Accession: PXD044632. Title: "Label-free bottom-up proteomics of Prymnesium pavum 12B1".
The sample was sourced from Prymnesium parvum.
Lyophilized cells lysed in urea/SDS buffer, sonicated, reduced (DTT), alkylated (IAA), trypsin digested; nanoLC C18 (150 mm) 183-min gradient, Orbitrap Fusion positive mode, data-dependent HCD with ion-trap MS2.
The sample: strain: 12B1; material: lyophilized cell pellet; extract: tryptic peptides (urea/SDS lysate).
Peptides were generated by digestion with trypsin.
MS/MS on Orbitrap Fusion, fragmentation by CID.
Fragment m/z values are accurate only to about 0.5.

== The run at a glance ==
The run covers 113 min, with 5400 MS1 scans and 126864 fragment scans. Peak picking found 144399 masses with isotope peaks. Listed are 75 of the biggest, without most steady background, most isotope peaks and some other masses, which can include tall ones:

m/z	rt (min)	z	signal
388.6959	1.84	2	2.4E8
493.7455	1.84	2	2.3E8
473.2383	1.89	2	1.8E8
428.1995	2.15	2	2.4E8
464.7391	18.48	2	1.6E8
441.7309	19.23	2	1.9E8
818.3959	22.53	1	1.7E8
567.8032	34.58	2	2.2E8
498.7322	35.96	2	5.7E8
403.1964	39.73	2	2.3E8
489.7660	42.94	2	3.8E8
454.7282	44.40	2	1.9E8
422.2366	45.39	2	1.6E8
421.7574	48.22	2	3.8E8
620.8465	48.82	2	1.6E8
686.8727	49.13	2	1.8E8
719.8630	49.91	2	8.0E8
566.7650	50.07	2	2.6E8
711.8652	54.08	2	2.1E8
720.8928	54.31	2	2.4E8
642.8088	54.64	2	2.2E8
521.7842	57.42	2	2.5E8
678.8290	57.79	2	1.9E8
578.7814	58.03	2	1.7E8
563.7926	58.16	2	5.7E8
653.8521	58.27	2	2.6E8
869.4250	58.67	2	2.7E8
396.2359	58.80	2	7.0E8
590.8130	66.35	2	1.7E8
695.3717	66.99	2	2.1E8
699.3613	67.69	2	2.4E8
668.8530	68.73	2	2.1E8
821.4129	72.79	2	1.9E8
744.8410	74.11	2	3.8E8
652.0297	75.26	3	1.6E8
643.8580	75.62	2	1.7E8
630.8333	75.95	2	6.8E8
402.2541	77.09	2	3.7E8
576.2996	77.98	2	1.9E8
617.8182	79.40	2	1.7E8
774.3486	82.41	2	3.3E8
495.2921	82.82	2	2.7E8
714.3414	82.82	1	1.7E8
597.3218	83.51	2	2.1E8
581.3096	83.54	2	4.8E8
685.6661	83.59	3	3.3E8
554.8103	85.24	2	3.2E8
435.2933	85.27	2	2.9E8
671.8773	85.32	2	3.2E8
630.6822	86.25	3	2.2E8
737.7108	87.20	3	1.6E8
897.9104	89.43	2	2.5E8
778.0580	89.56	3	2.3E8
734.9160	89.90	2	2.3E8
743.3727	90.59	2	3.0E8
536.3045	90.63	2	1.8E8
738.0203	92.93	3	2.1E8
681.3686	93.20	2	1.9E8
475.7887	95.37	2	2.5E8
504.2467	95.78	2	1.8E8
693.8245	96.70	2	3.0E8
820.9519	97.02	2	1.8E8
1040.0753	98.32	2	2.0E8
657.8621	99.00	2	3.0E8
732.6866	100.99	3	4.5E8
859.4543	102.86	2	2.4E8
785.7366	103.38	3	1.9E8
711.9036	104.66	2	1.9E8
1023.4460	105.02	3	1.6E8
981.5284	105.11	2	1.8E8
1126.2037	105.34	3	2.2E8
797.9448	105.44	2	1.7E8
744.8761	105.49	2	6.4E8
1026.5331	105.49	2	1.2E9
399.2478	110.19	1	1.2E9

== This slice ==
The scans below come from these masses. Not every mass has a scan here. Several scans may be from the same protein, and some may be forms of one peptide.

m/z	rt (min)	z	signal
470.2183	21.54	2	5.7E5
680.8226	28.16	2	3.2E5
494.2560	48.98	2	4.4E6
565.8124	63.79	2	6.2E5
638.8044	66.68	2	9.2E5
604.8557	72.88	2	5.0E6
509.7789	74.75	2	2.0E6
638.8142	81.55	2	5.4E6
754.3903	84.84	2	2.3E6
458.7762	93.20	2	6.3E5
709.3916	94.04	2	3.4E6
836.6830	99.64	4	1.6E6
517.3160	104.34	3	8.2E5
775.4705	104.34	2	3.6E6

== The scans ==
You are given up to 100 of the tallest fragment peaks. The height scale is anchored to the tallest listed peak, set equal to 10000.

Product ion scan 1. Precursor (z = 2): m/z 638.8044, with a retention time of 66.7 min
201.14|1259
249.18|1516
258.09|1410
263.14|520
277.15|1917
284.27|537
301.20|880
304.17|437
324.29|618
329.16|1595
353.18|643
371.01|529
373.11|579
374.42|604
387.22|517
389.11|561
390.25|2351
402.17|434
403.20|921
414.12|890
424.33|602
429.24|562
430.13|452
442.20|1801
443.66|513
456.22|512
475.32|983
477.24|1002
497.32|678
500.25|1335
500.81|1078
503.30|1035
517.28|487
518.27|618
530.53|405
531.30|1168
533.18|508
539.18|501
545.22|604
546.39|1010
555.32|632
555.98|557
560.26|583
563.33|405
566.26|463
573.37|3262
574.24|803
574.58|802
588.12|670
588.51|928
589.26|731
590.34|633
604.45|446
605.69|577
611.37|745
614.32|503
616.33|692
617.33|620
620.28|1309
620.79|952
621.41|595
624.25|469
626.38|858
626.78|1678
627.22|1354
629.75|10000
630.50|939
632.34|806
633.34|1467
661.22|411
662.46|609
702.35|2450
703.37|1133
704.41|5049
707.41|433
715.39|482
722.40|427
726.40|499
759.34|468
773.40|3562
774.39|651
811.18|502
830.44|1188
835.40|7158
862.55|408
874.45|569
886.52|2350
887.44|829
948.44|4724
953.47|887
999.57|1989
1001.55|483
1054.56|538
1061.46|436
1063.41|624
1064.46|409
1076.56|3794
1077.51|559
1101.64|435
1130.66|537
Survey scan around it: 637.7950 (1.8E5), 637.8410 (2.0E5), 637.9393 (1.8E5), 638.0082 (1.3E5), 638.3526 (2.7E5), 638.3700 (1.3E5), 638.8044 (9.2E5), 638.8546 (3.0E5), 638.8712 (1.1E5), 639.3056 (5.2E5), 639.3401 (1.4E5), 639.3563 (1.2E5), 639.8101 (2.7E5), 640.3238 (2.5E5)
Explained peaks:
ion	m/z
y(4)	518.27
y(5) +D	633.34
y(6) +A	704.41
y(7) +M	835.40
y(8) +L	948.44
y(10) +GA	1076.56
b(2) +AE	201.14
b(3) +G	258.09
b(4) +A	329.16
b(5) +L	442.20
b(6) +M	573.37
b(8) +AD	759.34
b(11) +ELE	1130.66
y(4)-18	500.25
b(5)-18	424.33
b(6)-18	555.32
b(7)-18	626.38
a(4)	301.20
prec-18^2	629.75
b(6) isotope	574.24
y(10) isotope	1077.51
Best match: AEGALMADELEK (99%)

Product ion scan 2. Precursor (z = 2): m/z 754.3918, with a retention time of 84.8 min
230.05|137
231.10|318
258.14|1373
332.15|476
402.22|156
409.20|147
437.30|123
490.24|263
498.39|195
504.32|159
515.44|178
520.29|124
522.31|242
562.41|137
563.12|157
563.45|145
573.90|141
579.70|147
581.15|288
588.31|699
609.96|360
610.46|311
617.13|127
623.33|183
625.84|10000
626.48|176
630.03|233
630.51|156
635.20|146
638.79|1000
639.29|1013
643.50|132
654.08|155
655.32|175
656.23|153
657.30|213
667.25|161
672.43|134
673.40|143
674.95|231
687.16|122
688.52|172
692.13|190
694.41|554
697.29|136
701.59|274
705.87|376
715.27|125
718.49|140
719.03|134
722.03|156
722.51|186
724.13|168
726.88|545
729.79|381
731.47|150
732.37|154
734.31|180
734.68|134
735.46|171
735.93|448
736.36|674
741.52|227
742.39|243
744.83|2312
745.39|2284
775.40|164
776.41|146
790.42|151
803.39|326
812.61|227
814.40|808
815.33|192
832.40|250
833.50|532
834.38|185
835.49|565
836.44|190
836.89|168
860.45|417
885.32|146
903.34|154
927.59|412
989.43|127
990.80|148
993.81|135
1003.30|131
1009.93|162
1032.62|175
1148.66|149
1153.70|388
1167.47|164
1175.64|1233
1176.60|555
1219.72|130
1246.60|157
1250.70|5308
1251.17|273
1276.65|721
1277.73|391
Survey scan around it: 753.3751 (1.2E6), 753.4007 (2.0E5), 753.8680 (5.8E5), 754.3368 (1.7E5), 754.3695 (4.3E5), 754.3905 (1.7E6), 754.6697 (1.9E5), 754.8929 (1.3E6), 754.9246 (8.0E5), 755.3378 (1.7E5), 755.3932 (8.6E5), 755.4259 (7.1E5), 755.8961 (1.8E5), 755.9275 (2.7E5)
Explained peaks:
ion	m/z
y(8)	814.40
y(9) +I	927.59
y(11) +PE	1153.70
y(12) +P	1250.70
y(12)^2	625.84
y(13)^2 +C(cam)	705.87
b(2) +PC(cam)	258.14
b(5) +PPE	581.15
b(6) +I	694.41
b(8)-18	860.45
prec-18^2	745.39
y(8) isotope	815.33
Best match: PC(cam)PPEIPSDLIAAK (99%)

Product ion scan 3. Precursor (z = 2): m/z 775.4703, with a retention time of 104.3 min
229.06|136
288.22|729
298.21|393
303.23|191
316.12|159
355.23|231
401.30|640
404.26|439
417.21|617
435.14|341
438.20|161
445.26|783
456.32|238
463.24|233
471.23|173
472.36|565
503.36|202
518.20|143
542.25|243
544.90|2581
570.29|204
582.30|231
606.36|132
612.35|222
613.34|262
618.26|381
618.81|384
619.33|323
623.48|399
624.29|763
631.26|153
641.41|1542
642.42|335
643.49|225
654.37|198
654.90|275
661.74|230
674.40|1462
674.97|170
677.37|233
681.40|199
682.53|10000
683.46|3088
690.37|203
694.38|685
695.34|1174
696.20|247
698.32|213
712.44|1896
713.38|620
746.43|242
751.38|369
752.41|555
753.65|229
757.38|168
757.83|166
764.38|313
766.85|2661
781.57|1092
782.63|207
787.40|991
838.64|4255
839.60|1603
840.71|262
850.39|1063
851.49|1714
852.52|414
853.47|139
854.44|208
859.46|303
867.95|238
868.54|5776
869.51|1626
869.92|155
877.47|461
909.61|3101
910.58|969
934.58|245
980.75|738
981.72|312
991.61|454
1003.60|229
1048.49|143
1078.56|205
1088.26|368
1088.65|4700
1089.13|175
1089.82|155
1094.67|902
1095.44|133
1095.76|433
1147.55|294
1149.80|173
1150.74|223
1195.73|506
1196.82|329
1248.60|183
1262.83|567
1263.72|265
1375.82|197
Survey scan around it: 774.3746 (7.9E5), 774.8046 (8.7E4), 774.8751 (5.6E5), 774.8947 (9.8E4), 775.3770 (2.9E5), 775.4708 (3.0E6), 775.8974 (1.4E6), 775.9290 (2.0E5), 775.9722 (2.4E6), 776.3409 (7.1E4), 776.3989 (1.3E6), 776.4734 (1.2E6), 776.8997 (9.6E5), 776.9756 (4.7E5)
Explained peaks:
ion	m/z
y(2) +LR	288.22
y(3) +I	401.30
y(4) +A	472.36
y(6) +PL	682.53
y(7) +V	781.57
y(8) +G	838.64
y(9) +A	909.61
y(10) +A	980.75
y(11) +N	1094.67
y(12) +T	1195.73
y(13)^2 +L	654.90
b(4)	355.23
b(5) +T	456.32
b(6) +N	570.29
b(7) +A	641.41
b(8) +A	712.44
b(10) +GV	868.54
b(14)	1262.83
b(15) +L	1375.82
b(7)-18	623.48
b(7)-17	624.29
b(8)-18	694.38
b(8)-17	695.34
b(9)-18	751.38
b(9)-17	752.41
b(10)-18	850.39
b(10)-17	851.49
a(7)	613.34
prec-18^2	766.85
b(7) isotope	642.42
y(6) isotope	683.46
b(8)-17 isotope	696.20
b(8) isotope	713.38
y(7) isotope	782.63
y(8) isotope	839.60
b(10)-17 isotope	852.52
b(10) isotope	869.51
y(9) isotope	910.58
y(10) isotope	981.72
y(12) isotope	1196.82
b(14) isotope	1263.72
Best match: AVALTNAAGVPLAILR (99%)

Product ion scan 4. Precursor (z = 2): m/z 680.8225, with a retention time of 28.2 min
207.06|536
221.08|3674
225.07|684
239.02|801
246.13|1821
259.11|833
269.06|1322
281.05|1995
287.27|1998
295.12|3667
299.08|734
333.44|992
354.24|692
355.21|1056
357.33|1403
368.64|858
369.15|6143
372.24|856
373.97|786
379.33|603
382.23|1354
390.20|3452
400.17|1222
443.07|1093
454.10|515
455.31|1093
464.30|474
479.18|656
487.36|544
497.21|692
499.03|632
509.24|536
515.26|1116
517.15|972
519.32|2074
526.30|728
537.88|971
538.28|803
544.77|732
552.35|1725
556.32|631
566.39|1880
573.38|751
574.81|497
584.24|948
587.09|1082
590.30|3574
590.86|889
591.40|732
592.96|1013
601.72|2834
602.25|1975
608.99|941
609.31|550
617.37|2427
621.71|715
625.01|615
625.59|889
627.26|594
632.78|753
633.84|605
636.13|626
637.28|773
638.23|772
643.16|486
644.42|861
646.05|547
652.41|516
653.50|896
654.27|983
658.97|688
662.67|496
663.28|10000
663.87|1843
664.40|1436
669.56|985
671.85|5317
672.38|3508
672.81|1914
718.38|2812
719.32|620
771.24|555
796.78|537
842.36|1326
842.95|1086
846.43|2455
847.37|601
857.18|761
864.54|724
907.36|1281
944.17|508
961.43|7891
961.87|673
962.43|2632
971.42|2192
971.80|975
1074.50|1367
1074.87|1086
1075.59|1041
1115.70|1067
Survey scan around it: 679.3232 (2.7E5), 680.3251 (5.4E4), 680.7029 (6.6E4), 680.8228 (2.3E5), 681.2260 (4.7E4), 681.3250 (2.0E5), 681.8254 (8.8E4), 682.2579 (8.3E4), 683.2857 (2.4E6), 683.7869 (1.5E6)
Explained peaks:
ion	m/z
y(2) +AR	246.13
y(4) +GS	390.20
y(5) +E	519.32
y(6) +A	590.30
y(7) +Q	718.38
y(8) +Q	846.43
y(9) +D	961.43
y(10) +L	1074.50
y(10)^2	537.88
y(13)^2 +AGA	637.28
b(4)	287.27
b(5) +L	400.17
b(6) +D	515.26
b(8) +QQ	771.24
b(9) +A	842.36
b(10) +E	971.42
b(4)-18	269.06
b(5)-18	382.23
b(6)-18	497.21
a(4)	259.11
a(6)	487.36
a(5) or y(4)-18	372.24
prec-18^2	671.85
y(7) isotope	719.32
y(8) isotope	847.37
Best match: SAGALDQQAEGSAR (99%)

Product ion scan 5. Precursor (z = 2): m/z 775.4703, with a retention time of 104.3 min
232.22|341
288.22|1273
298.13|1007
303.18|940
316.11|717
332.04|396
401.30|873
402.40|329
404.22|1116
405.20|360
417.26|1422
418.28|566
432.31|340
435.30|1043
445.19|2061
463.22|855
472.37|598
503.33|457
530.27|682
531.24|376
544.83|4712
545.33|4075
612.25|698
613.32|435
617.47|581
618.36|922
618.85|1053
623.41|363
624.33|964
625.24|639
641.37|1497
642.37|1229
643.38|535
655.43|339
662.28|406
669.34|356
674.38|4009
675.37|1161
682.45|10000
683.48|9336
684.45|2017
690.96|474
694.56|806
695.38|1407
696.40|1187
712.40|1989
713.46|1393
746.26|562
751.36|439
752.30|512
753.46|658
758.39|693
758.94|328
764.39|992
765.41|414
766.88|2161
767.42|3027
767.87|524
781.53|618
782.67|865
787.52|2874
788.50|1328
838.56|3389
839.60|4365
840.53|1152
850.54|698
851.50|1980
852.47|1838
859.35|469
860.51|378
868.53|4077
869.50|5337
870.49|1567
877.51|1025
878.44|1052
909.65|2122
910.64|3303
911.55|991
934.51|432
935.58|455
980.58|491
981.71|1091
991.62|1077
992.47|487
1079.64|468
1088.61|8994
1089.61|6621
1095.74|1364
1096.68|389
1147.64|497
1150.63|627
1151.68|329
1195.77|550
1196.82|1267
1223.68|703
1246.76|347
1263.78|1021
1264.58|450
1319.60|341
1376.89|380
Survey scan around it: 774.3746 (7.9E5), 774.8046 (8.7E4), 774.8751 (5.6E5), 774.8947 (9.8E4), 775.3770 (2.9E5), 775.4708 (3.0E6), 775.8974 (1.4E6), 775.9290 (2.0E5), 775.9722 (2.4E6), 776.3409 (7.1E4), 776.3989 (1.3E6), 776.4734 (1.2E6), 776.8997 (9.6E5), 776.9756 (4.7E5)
Same precursor as scan 3 and at about the same time. Recurring here: that scan's y(3), y(4), y(6), y(7), y(8), y(9), y(10) and y(12).
Explained peaks:
ion	m/z
y(2) +LR	288.22
y(3) +I	401.30
y(4) +A	472.37
y(6) +PL	682.45
y(7) +V	781.53
y(8) +G	838.56
y(9) +A	909.65
y(10) +A	980.58
y(12) +TN	1195.77
b(7)	641.37
b(8) +A	712.40
b(10) +GV	868.53
b(7)-18	623.41
b(7)-17	624.33
b(8)-17	695.38
b(9)-18	751.36
b(9)-17	752.30
b(10)-18	850.54
b(10)-17	851.50
prec-17^2	767.42
y(3) isotope	402.40
Best match: AVALTNAAGVPLAILR (99%)

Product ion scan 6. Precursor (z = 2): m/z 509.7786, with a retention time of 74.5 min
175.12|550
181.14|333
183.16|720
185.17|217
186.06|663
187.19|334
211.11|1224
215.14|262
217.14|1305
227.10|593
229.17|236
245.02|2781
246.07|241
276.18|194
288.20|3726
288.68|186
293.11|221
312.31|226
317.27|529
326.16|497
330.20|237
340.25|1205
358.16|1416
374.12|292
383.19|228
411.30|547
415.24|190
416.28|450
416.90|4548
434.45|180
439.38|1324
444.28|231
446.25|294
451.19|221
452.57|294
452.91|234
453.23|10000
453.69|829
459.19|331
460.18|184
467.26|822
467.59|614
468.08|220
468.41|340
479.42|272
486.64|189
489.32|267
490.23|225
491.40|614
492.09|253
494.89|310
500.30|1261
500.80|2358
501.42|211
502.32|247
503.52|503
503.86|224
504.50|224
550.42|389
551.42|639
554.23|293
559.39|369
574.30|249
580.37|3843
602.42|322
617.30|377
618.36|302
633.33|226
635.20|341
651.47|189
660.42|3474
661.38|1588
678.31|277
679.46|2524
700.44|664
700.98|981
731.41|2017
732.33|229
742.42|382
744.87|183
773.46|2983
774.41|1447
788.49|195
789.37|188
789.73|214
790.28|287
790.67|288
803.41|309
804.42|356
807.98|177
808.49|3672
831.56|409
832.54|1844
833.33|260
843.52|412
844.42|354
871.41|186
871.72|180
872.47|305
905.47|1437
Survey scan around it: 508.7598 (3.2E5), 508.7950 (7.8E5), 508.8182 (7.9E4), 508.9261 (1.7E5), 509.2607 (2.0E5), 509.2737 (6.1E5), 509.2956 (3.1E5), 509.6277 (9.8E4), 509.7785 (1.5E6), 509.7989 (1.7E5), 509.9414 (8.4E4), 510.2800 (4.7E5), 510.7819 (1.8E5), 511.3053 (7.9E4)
Explained peaks:
ion	m/z
y(1) +R	175.12
y(2) +L	288.20
y(4) +YE	580.37
y(5) +V	679.46
y(6) +E	808.49
y(7) +P	905.47
y(7)^2	453.23
b(2) +LP	211.11
b(3) +E	340.25
b(4) +V	439.38
b(5) +Y	602.42
b(6) +E	731.41
a(2)	183.16
a(3)	312.31
prec-18^2	500.80
b(6) isotope	732.33
Best match: LPEVYELR (99%)

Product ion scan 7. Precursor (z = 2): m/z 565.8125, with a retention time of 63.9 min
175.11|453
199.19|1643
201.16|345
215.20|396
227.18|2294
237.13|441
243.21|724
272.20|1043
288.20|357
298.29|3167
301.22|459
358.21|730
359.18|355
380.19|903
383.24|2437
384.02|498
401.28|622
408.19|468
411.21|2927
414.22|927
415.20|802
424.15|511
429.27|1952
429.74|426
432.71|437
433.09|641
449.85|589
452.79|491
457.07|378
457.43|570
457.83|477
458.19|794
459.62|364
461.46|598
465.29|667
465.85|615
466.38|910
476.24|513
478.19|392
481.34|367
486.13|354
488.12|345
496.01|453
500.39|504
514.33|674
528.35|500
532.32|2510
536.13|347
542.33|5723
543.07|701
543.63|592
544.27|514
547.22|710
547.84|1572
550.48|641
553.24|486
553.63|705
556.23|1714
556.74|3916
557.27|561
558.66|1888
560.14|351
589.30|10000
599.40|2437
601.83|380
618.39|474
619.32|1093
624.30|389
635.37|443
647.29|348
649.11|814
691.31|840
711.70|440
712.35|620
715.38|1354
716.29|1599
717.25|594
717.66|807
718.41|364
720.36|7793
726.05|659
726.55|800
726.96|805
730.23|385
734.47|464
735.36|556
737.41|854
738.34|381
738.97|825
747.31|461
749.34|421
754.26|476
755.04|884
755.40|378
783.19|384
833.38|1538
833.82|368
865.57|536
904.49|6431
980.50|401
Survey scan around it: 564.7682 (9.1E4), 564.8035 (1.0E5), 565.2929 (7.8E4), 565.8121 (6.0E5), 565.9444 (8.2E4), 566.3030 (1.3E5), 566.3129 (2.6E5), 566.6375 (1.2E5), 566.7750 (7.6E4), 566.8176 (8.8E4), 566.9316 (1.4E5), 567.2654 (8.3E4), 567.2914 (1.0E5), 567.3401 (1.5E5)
Explained peaks:
ion	m/z
y(6)	532.32
y(7) +G	589.30
y(8) +M	720.36
y(9) +I	833.38
y(10) +A	904.49
b(2) +IL	227.18
b(3) +A	298.29
b(4) +I	411.21
b(5) +M	542.33
b(6) +G	599.40
a(2)	199.19
a(4)	383.24
prec-18^2	556.74
Best match: ILAIMGPSGSGK (99%)

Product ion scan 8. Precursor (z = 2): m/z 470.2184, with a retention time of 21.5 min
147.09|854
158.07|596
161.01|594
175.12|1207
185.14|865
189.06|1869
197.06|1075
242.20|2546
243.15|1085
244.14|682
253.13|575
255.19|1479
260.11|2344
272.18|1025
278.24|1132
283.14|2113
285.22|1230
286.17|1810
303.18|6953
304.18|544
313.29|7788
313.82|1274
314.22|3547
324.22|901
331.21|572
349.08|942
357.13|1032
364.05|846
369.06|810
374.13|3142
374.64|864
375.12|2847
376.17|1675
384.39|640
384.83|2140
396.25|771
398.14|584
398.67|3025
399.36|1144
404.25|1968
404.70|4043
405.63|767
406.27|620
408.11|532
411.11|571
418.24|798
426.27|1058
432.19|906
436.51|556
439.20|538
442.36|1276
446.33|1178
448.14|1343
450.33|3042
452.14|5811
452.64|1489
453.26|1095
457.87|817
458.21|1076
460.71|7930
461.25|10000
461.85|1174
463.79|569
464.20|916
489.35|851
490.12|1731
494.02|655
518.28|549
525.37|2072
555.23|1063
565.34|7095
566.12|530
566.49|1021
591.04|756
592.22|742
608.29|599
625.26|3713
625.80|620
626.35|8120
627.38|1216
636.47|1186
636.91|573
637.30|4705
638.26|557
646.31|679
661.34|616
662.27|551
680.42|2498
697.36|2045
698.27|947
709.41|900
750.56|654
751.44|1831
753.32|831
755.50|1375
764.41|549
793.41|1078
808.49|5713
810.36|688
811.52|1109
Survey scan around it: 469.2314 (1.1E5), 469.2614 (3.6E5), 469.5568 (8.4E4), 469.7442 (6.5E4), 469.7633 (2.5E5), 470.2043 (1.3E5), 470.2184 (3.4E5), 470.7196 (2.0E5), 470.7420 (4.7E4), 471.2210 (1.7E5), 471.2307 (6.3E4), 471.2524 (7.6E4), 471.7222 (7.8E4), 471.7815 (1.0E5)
Explained peaks:
ion	m/z
y(1) +K	147.09
y(3) +RF	450.33
y(4) +D	565.34
y(4)^2	283.14
y(5) +D	680.42
y(6) +A	751.44
y(7) +G	808.49
y(7)^2	404.70
b(2) +MG	189.06
b(3) +A	260.11
b(5) +DD	490.12
b(6) +R	646.31
b(7) +F	793.41
b(3)-18	242.20
b(4)-18	357.13
a(2)	161.01
prec-18^2	461.25
Best match: MGADDRFK (99%)

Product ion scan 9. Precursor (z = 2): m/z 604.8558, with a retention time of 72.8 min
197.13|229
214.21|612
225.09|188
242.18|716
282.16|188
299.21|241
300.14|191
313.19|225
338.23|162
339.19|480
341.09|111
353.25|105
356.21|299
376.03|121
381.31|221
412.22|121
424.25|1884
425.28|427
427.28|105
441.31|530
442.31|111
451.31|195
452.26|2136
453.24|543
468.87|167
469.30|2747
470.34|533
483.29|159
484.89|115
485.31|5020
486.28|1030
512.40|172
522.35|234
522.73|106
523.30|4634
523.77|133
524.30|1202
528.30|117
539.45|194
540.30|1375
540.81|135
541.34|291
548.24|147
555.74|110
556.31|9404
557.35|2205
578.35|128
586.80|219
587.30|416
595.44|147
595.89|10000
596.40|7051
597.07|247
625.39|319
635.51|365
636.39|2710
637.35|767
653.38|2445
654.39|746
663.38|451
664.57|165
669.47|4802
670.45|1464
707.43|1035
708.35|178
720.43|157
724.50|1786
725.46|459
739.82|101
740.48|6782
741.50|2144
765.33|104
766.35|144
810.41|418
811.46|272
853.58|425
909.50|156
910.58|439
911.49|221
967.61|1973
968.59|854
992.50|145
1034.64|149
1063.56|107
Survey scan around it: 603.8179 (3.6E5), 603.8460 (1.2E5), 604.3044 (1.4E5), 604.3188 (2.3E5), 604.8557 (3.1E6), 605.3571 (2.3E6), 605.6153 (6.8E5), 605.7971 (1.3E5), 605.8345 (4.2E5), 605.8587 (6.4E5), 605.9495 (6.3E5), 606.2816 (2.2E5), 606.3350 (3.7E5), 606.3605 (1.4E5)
Explained peaks:
ion	m/z
y(4)	485.31
y(5) +A	556.31
y(6) +I	669.47
y(7) +A	740.48
y(8) +I	853.58
y(9) +G	910.58
y(10) +G	967.61
b(2) +QL	242.18
b(3) +G	299.21
b(4) +G	356.21
b(5) +I	469.30
b(6) +A	540.30
b(7) +I	653.38
b(8) +A	724.50
b(4)-17	339.19
b(5)-17	452.26
b(6)-18	522.35
b(6)-17	523.30
b(7)-18	635.51
b(7)-17	636.39
b(8)-17	707.43
a(2)	214.21
a(5)	441.31
a(7)	625.39
prec-18^2	595.89
b(5)-17 isotope	453.24
b(5) isotope	470.34
y(4) isotope	486.28
y(5) isotope	557.35
b(7)-17 isotope	637.35
b(7) isotope	654.39
y(6) isotope	670.45
b(8)-17 isotope	708.35
b(8) isotope	725.46
y(7) isotope	741.50
y(9) isotope	911.49
y(10) isotope	968.59
Best match: QLGGIAIAPNVR (99%)

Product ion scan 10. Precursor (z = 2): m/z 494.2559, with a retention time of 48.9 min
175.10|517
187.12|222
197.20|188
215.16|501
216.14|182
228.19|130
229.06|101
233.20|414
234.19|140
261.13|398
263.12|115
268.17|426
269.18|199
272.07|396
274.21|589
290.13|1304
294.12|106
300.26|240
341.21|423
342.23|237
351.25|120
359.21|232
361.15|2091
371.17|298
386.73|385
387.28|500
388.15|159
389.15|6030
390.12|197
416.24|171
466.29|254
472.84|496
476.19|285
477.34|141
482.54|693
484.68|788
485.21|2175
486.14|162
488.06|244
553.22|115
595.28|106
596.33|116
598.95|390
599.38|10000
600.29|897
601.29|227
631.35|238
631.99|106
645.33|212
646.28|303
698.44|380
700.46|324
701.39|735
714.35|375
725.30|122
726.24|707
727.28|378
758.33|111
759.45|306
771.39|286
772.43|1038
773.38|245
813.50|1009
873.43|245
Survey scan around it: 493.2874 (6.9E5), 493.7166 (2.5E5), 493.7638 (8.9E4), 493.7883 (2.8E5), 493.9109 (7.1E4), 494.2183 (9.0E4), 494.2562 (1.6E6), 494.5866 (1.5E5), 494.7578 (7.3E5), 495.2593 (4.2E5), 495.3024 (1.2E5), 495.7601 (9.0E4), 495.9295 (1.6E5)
Explained peaks:
ion	m/z
y(2) +VR	274.21
y(5) +PLD	599.38
y(6) +V	698.44
y(7) +D	813.50
b(3) +SSD	290.13
b(7)	714.35
b(3)-18	272.07
a(4)	361.15
b(4) or y(3)	389.15
y(5) isotope	600.29
Best match: SSDVPLDVR (99%)

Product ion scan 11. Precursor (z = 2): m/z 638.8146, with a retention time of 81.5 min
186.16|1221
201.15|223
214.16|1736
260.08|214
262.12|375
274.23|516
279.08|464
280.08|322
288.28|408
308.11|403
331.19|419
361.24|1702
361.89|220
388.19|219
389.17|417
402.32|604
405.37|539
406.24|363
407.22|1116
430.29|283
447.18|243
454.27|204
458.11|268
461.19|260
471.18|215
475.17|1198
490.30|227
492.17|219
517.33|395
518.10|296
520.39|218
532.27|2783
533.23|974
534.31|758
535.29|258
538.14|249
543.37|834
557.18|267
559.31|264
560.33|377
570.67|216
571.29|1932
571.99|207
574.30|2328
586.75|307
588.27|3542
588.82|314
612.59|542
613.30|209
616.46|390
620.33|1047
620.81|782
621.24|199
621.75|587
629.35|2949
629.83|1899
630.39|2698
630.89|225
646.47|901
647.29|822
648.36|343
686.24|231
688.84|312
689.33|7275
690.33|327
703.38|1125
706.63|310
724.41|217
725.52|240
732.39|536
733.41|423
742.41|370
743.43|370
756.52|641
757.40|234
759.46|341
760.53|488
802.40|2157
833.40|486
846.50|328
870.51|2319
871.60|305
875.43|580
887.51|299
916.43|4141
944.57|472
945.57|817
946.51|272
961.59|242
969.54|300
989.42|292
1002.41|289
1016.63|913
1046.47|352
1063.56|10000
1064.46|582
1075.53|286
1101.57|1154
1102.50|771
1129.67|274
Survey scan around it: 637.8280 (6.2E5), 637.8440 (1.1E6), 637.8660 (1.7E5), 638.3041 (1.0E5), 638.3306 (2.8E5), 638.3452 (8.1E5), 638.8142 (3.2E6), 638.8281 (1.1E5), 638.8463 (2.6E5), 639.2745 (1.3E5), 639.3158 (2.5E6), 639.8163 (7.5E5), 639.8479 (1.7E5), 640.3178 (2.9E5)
Explained peaks:
ion	m/z
y(2) +LR	288.28
y(3) +N	402.32
y(4) +D	517.33
y(5) +G	574.30
y(6) +D	689.33
y(7) +I	802.40
y(8) +N	916.43
y(9) +F	1063.56
y(9)^2	532.27
b(2) +NV	214.16
b(3) +F	361.24
b(4) +N	475.17
b(5) +I	588.27
b(6) +D	703.38
b(8) +GD	875.43
b(9) +N	989.42
y(9)-17	1046.47
b(5)-17	571.29
b(7)-18	742.41
a(2)	186.16
a(4)	447.18
a(5)	560.33
a(7)	732.39
prec-18^2	629.83
y(6) isotope	690.33
y(9) isotope	1064.46
Best match: NVFNIDGDNLR (99%)

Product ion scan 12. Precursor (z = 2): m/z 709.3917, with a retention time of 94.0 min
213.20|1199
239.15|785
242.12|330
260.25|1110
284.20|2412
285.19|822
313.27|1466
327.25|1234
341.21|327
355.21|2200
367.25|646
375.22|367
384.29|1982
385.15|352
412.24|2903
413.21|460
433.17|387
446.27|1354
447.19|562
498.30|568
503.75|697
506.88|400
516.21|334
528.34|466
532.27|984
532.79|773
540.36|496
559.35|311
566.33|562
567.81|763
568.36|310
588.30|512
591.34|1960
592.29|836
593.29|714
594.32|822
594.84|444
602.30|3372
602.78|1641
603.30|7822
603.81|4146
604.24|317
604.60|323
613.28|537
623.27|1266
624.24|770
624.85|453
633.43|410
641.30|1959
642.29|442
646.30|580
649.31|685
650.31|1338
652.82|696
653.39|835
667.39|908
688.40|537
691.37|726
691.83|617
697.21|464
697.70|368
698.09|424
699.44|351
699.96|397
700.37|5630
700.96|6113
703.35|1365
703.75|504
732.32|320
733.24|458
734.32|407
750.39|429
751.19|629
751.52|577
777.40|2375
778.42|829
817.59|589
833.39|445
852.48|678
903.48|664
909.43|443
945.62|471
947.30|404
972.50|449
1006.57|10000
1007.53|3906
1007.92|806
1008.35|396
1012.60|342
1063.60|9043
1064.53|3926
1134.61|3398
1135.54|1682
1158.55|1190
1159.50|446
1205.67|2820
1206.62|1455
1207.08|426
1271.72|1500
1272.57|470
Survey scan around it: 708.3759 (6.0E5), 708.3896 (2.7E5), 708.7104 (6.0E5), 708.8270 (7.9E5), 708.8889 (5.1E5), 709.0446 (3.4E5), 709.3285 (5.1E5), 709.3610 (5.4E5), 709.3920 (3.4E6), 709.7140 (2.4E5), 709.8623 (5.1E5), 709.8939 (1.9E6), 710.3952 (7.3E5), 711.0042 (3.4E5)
Explained peaks:
ion	m/z
y(2) +LK	260.25
y(3) +W	446.27
y(5) +GF	650.31
y(6) +T	751.52
y(7) +T	852.48
y(8) +G	909.43
y(9) +P	1006.57
y(9)^2	503.75
y(10) +G	1063.60
y(10)^2	532.27
y(11) +A	1134.61
y(11)^2	567.81
y(12) +A	1205.67
y(12)^2	603.30
b(2) +LV	213.20
b(3) +A	284.20
b(4) +A	355.21
b(5) +G	412.24
b(7) +PG	566.33
b(8) +T	667.39
b(11) +TGF	972.50
b(12) +W	1158.55
b(13) +L	1271.72
y(5)-17	633.43
y(12)-18^2	594.32
b(8)-18	649.31
b(9)-18	750.39
a(4)	327.25
a(5)	384.29
prec-18^2	700.37
b(5) isotope	413.21
y(3) isotope	447.19
y(9) isotope	1007.53
y(10) isotope	1064.53
y(11) isotope	1135.54
b(12) isotope	1159.50
y(12) isotope	1206.62
b(13) isotope	1272.57
Best match: LVAAGPGTTGFWLK (99%)

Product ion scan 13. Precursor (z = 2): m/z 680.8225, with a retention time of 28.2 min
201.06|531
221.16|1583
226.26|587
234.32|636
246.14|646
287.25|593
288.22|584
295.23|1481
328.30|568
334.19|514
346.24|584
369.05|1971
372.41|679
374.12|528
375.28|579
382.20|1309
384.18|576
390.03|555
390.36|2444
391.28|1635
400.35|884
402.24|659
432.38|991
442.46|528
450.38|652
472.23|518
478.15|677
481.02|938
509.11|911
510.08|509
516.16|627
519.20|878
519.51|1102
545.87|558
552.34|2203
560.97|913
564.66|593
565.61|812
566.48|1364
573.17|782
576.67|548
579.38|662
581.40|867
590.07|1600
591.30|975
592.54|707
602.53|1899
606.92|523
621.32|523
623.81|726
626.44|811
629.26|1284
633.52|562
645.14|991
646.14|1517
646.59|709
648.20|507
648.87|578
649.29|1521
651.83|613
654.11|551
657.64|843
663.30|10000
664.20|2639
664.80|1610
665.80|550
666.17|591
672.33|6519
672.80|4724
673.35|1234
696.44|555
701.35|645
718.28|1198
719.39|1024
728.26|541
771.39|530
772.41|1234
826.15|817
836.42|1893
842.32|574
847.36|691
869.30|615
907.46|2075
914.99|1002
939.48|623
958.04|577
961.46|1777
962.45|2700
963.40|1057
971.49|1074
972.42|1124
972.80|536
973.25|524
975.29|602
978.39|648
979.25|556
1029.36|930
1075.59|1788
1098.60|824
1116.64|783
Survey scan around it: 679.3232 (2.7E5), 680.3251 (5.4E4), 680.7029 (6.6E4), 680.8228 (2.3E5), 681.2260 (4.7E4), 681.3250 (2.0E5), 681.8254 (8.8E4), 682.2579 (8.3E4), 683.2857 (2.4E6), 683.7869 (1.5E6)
The same precursor as scan 4 and at about the same time. Shared peaks include scan 4's b(9), b(10), y(2), y(4), y(5), y(6), y(7) and y(9).
Explained peaks:
ion	m/z
y(2) +AR	246.14
y(4) +GS	390.36
y(5) +E	519.51
y(6) +A	590.07
y(7) +Q	718.28
y(9) +DQ	961.46
b(4)	287.25
b(5) +L	400.35
b(8) +DQQ	771.39
b(9) +A	842.32
b(10) +E	971.49
y(7)-17	701.35
b(5)-18	382.20
prec-17^2	672.80
Best match: SAGALDQQAEGSAR (99%)

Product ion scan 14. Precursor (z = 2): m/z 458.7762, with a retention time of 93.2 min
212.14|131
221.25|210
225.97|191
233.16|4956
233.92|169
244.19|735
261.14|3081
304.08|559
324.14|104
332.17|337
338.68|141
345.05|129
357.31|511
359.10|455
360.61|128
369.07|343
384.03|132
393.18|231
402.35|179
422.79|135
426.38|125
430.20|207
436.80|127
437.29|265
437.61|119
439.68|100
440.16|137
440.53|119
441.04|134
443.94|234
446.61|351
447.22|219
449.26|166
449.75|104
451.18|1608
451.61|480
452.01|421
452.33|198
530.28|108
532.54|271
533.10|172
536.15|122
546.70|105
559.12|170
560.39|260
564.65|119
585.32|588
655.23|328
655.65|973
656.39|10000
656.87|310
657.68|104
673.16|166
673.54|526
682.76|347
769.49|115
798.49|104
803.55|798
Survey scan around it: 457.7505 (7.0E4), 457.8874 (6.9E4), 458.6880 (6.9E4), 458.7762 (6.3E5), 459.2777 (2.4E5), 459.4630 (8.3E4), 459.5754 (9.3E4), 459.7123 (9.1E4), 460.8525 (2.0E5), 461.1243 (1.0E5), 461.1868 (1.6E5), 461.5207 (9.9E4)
Explained peaks:
ion	m/z
y(2) +PK	244.19
y(3) +L	357.31
y(5) +DL	585.32
y(6) +A	656.39
y(7) +F	803.55
b(2) +LF	261.14
b(3) +A	332.17
b(4) +D	447.22
b(5) +L	560.39
b(6) +L	673.54
b(6)-18	655.65
a(2)	233.16
Best match: LFADLLPK (99%)

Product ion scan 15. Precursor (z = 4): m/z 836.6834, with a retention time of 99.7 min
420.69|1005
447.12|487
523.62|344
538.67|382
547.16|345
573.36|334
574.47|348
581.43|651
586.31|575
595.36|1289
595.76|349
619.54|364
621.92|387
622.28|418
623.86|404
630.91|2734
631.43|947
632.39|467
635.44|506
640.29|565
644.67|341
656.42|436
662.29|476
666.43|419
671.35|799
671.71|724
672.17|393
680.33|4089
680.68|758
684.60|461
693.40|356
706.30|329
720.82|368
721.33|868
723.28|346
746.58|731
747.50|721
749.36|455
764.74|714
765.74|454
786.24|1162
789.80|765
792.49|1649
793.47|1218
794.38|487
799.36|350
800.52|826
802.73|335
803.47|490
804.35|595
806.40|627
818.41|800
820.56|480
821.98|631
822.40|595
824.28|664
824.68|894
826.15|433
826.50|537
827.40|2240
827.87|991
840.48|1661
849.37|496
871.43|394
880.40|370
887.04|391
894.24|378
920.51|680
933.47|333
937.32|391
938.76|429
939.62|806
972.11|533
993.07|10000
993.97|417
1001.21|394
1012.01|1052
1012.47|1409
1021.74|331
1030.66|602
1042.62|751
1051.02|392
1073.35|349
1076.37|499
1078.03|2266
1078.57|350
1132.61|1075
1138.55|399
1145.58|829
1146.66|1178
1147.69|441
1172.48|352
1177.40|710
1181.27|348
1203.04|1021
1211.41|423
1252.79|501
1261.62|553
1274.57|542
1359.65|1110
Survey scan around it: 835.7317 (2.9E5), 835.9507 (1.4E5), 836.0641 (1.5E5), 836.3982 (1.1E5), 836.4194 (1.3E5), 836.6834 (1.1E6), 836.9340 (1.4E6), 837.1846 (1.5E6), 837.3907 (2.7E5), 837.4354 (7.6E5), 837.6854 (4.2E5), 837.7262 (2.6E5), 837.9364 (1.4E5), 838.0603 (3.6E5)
Explained peaks:
ion	m/z
y(8)	840.48
y(8)^2	420.69
y(9) +V	939.62
y(19)^2	993.07
y(21)^2 +AV	1078.03
b(7)	662.29
b(13)^2	595.36
b(14)^2 +A	630.91
b(15) +V	1359.65
b(15)^2	680.33
b(17)^2 +PD	786.24
b(24)^2	1146.66
b(25)^2 +I	1203.04
Best match: GILSGHPDAGNGLAVPDGGEHINLIVPADELPAK (90%)

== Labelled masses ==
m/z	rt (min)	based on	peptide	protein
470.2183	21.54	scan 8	MGADDRFK	Inorganic diphosphatase (A0AB34JZM8)
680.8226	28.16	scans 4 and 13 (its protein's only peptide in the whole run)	SAGALDQQAEGSAR	Purple acid phosphatase (A0AB34INL6) (rests on one peptide)
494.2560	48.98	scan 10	SSDVPLDVR	Inorganic diphosphatase (A0AB34JZM8)
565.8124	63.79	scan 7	ILAIMGPSGSGK	ABC transporter domain-containing protein (A0AB34IFU4)
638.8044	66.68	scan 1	AEGALMADELEK	Thioredoxin domain-containing protein (A0AB34JAL6)
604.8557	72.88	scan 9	QLGGIAIAPNVR	Inorganic diphosphatase (A0AB34JZM8)
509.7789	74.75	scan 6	LPEVYELR	Inorganic diphosphatase (A0AB34JZM8)
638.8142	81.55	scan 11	NVFNIDGDNLR	Inorganic diphosphatase (A0AB34JZM8)
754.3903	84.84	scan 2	PC(cam)PPEIPSDLIAAK	Inorganic diphosphatase (A0AB34JZM8)
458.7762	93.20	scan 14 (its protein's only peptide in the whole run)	LFADLLPK	Aquaporin (A0AB34JNH2) (rests on one peptide)
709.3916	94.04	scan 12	LVAAGPGTTGFWLK	Inorganic diphosphatase (A0AB34JZM8)
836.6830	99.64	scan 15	GILSGHPDAGNGLAVPDGGEHINLIVPADELPAK	Inorganic diphosphatase (A0AB34JZM8)
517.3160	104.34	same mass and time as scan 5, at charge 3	AVALTNAAGVPLAILR	Inorganic diphosphatase (A0AB34JZM8)
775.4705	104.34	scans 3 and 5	AVALTNAAGVPLAILR	Inorganic diphosphatase (A0AB34JZM8)

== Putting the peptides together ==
- Scans 2, 3, 5, 6, 8, 9, 10, 11, 12 and 15: 9 peptides of Inorganic diphosphatase (AB1Y20_015178, A0AB34JZM8). These scans cover residues 158-165, 202-212, 344-377, 479-502, 616-624, 760-773, 806-817 and 1040-1053 of its 1053 residues.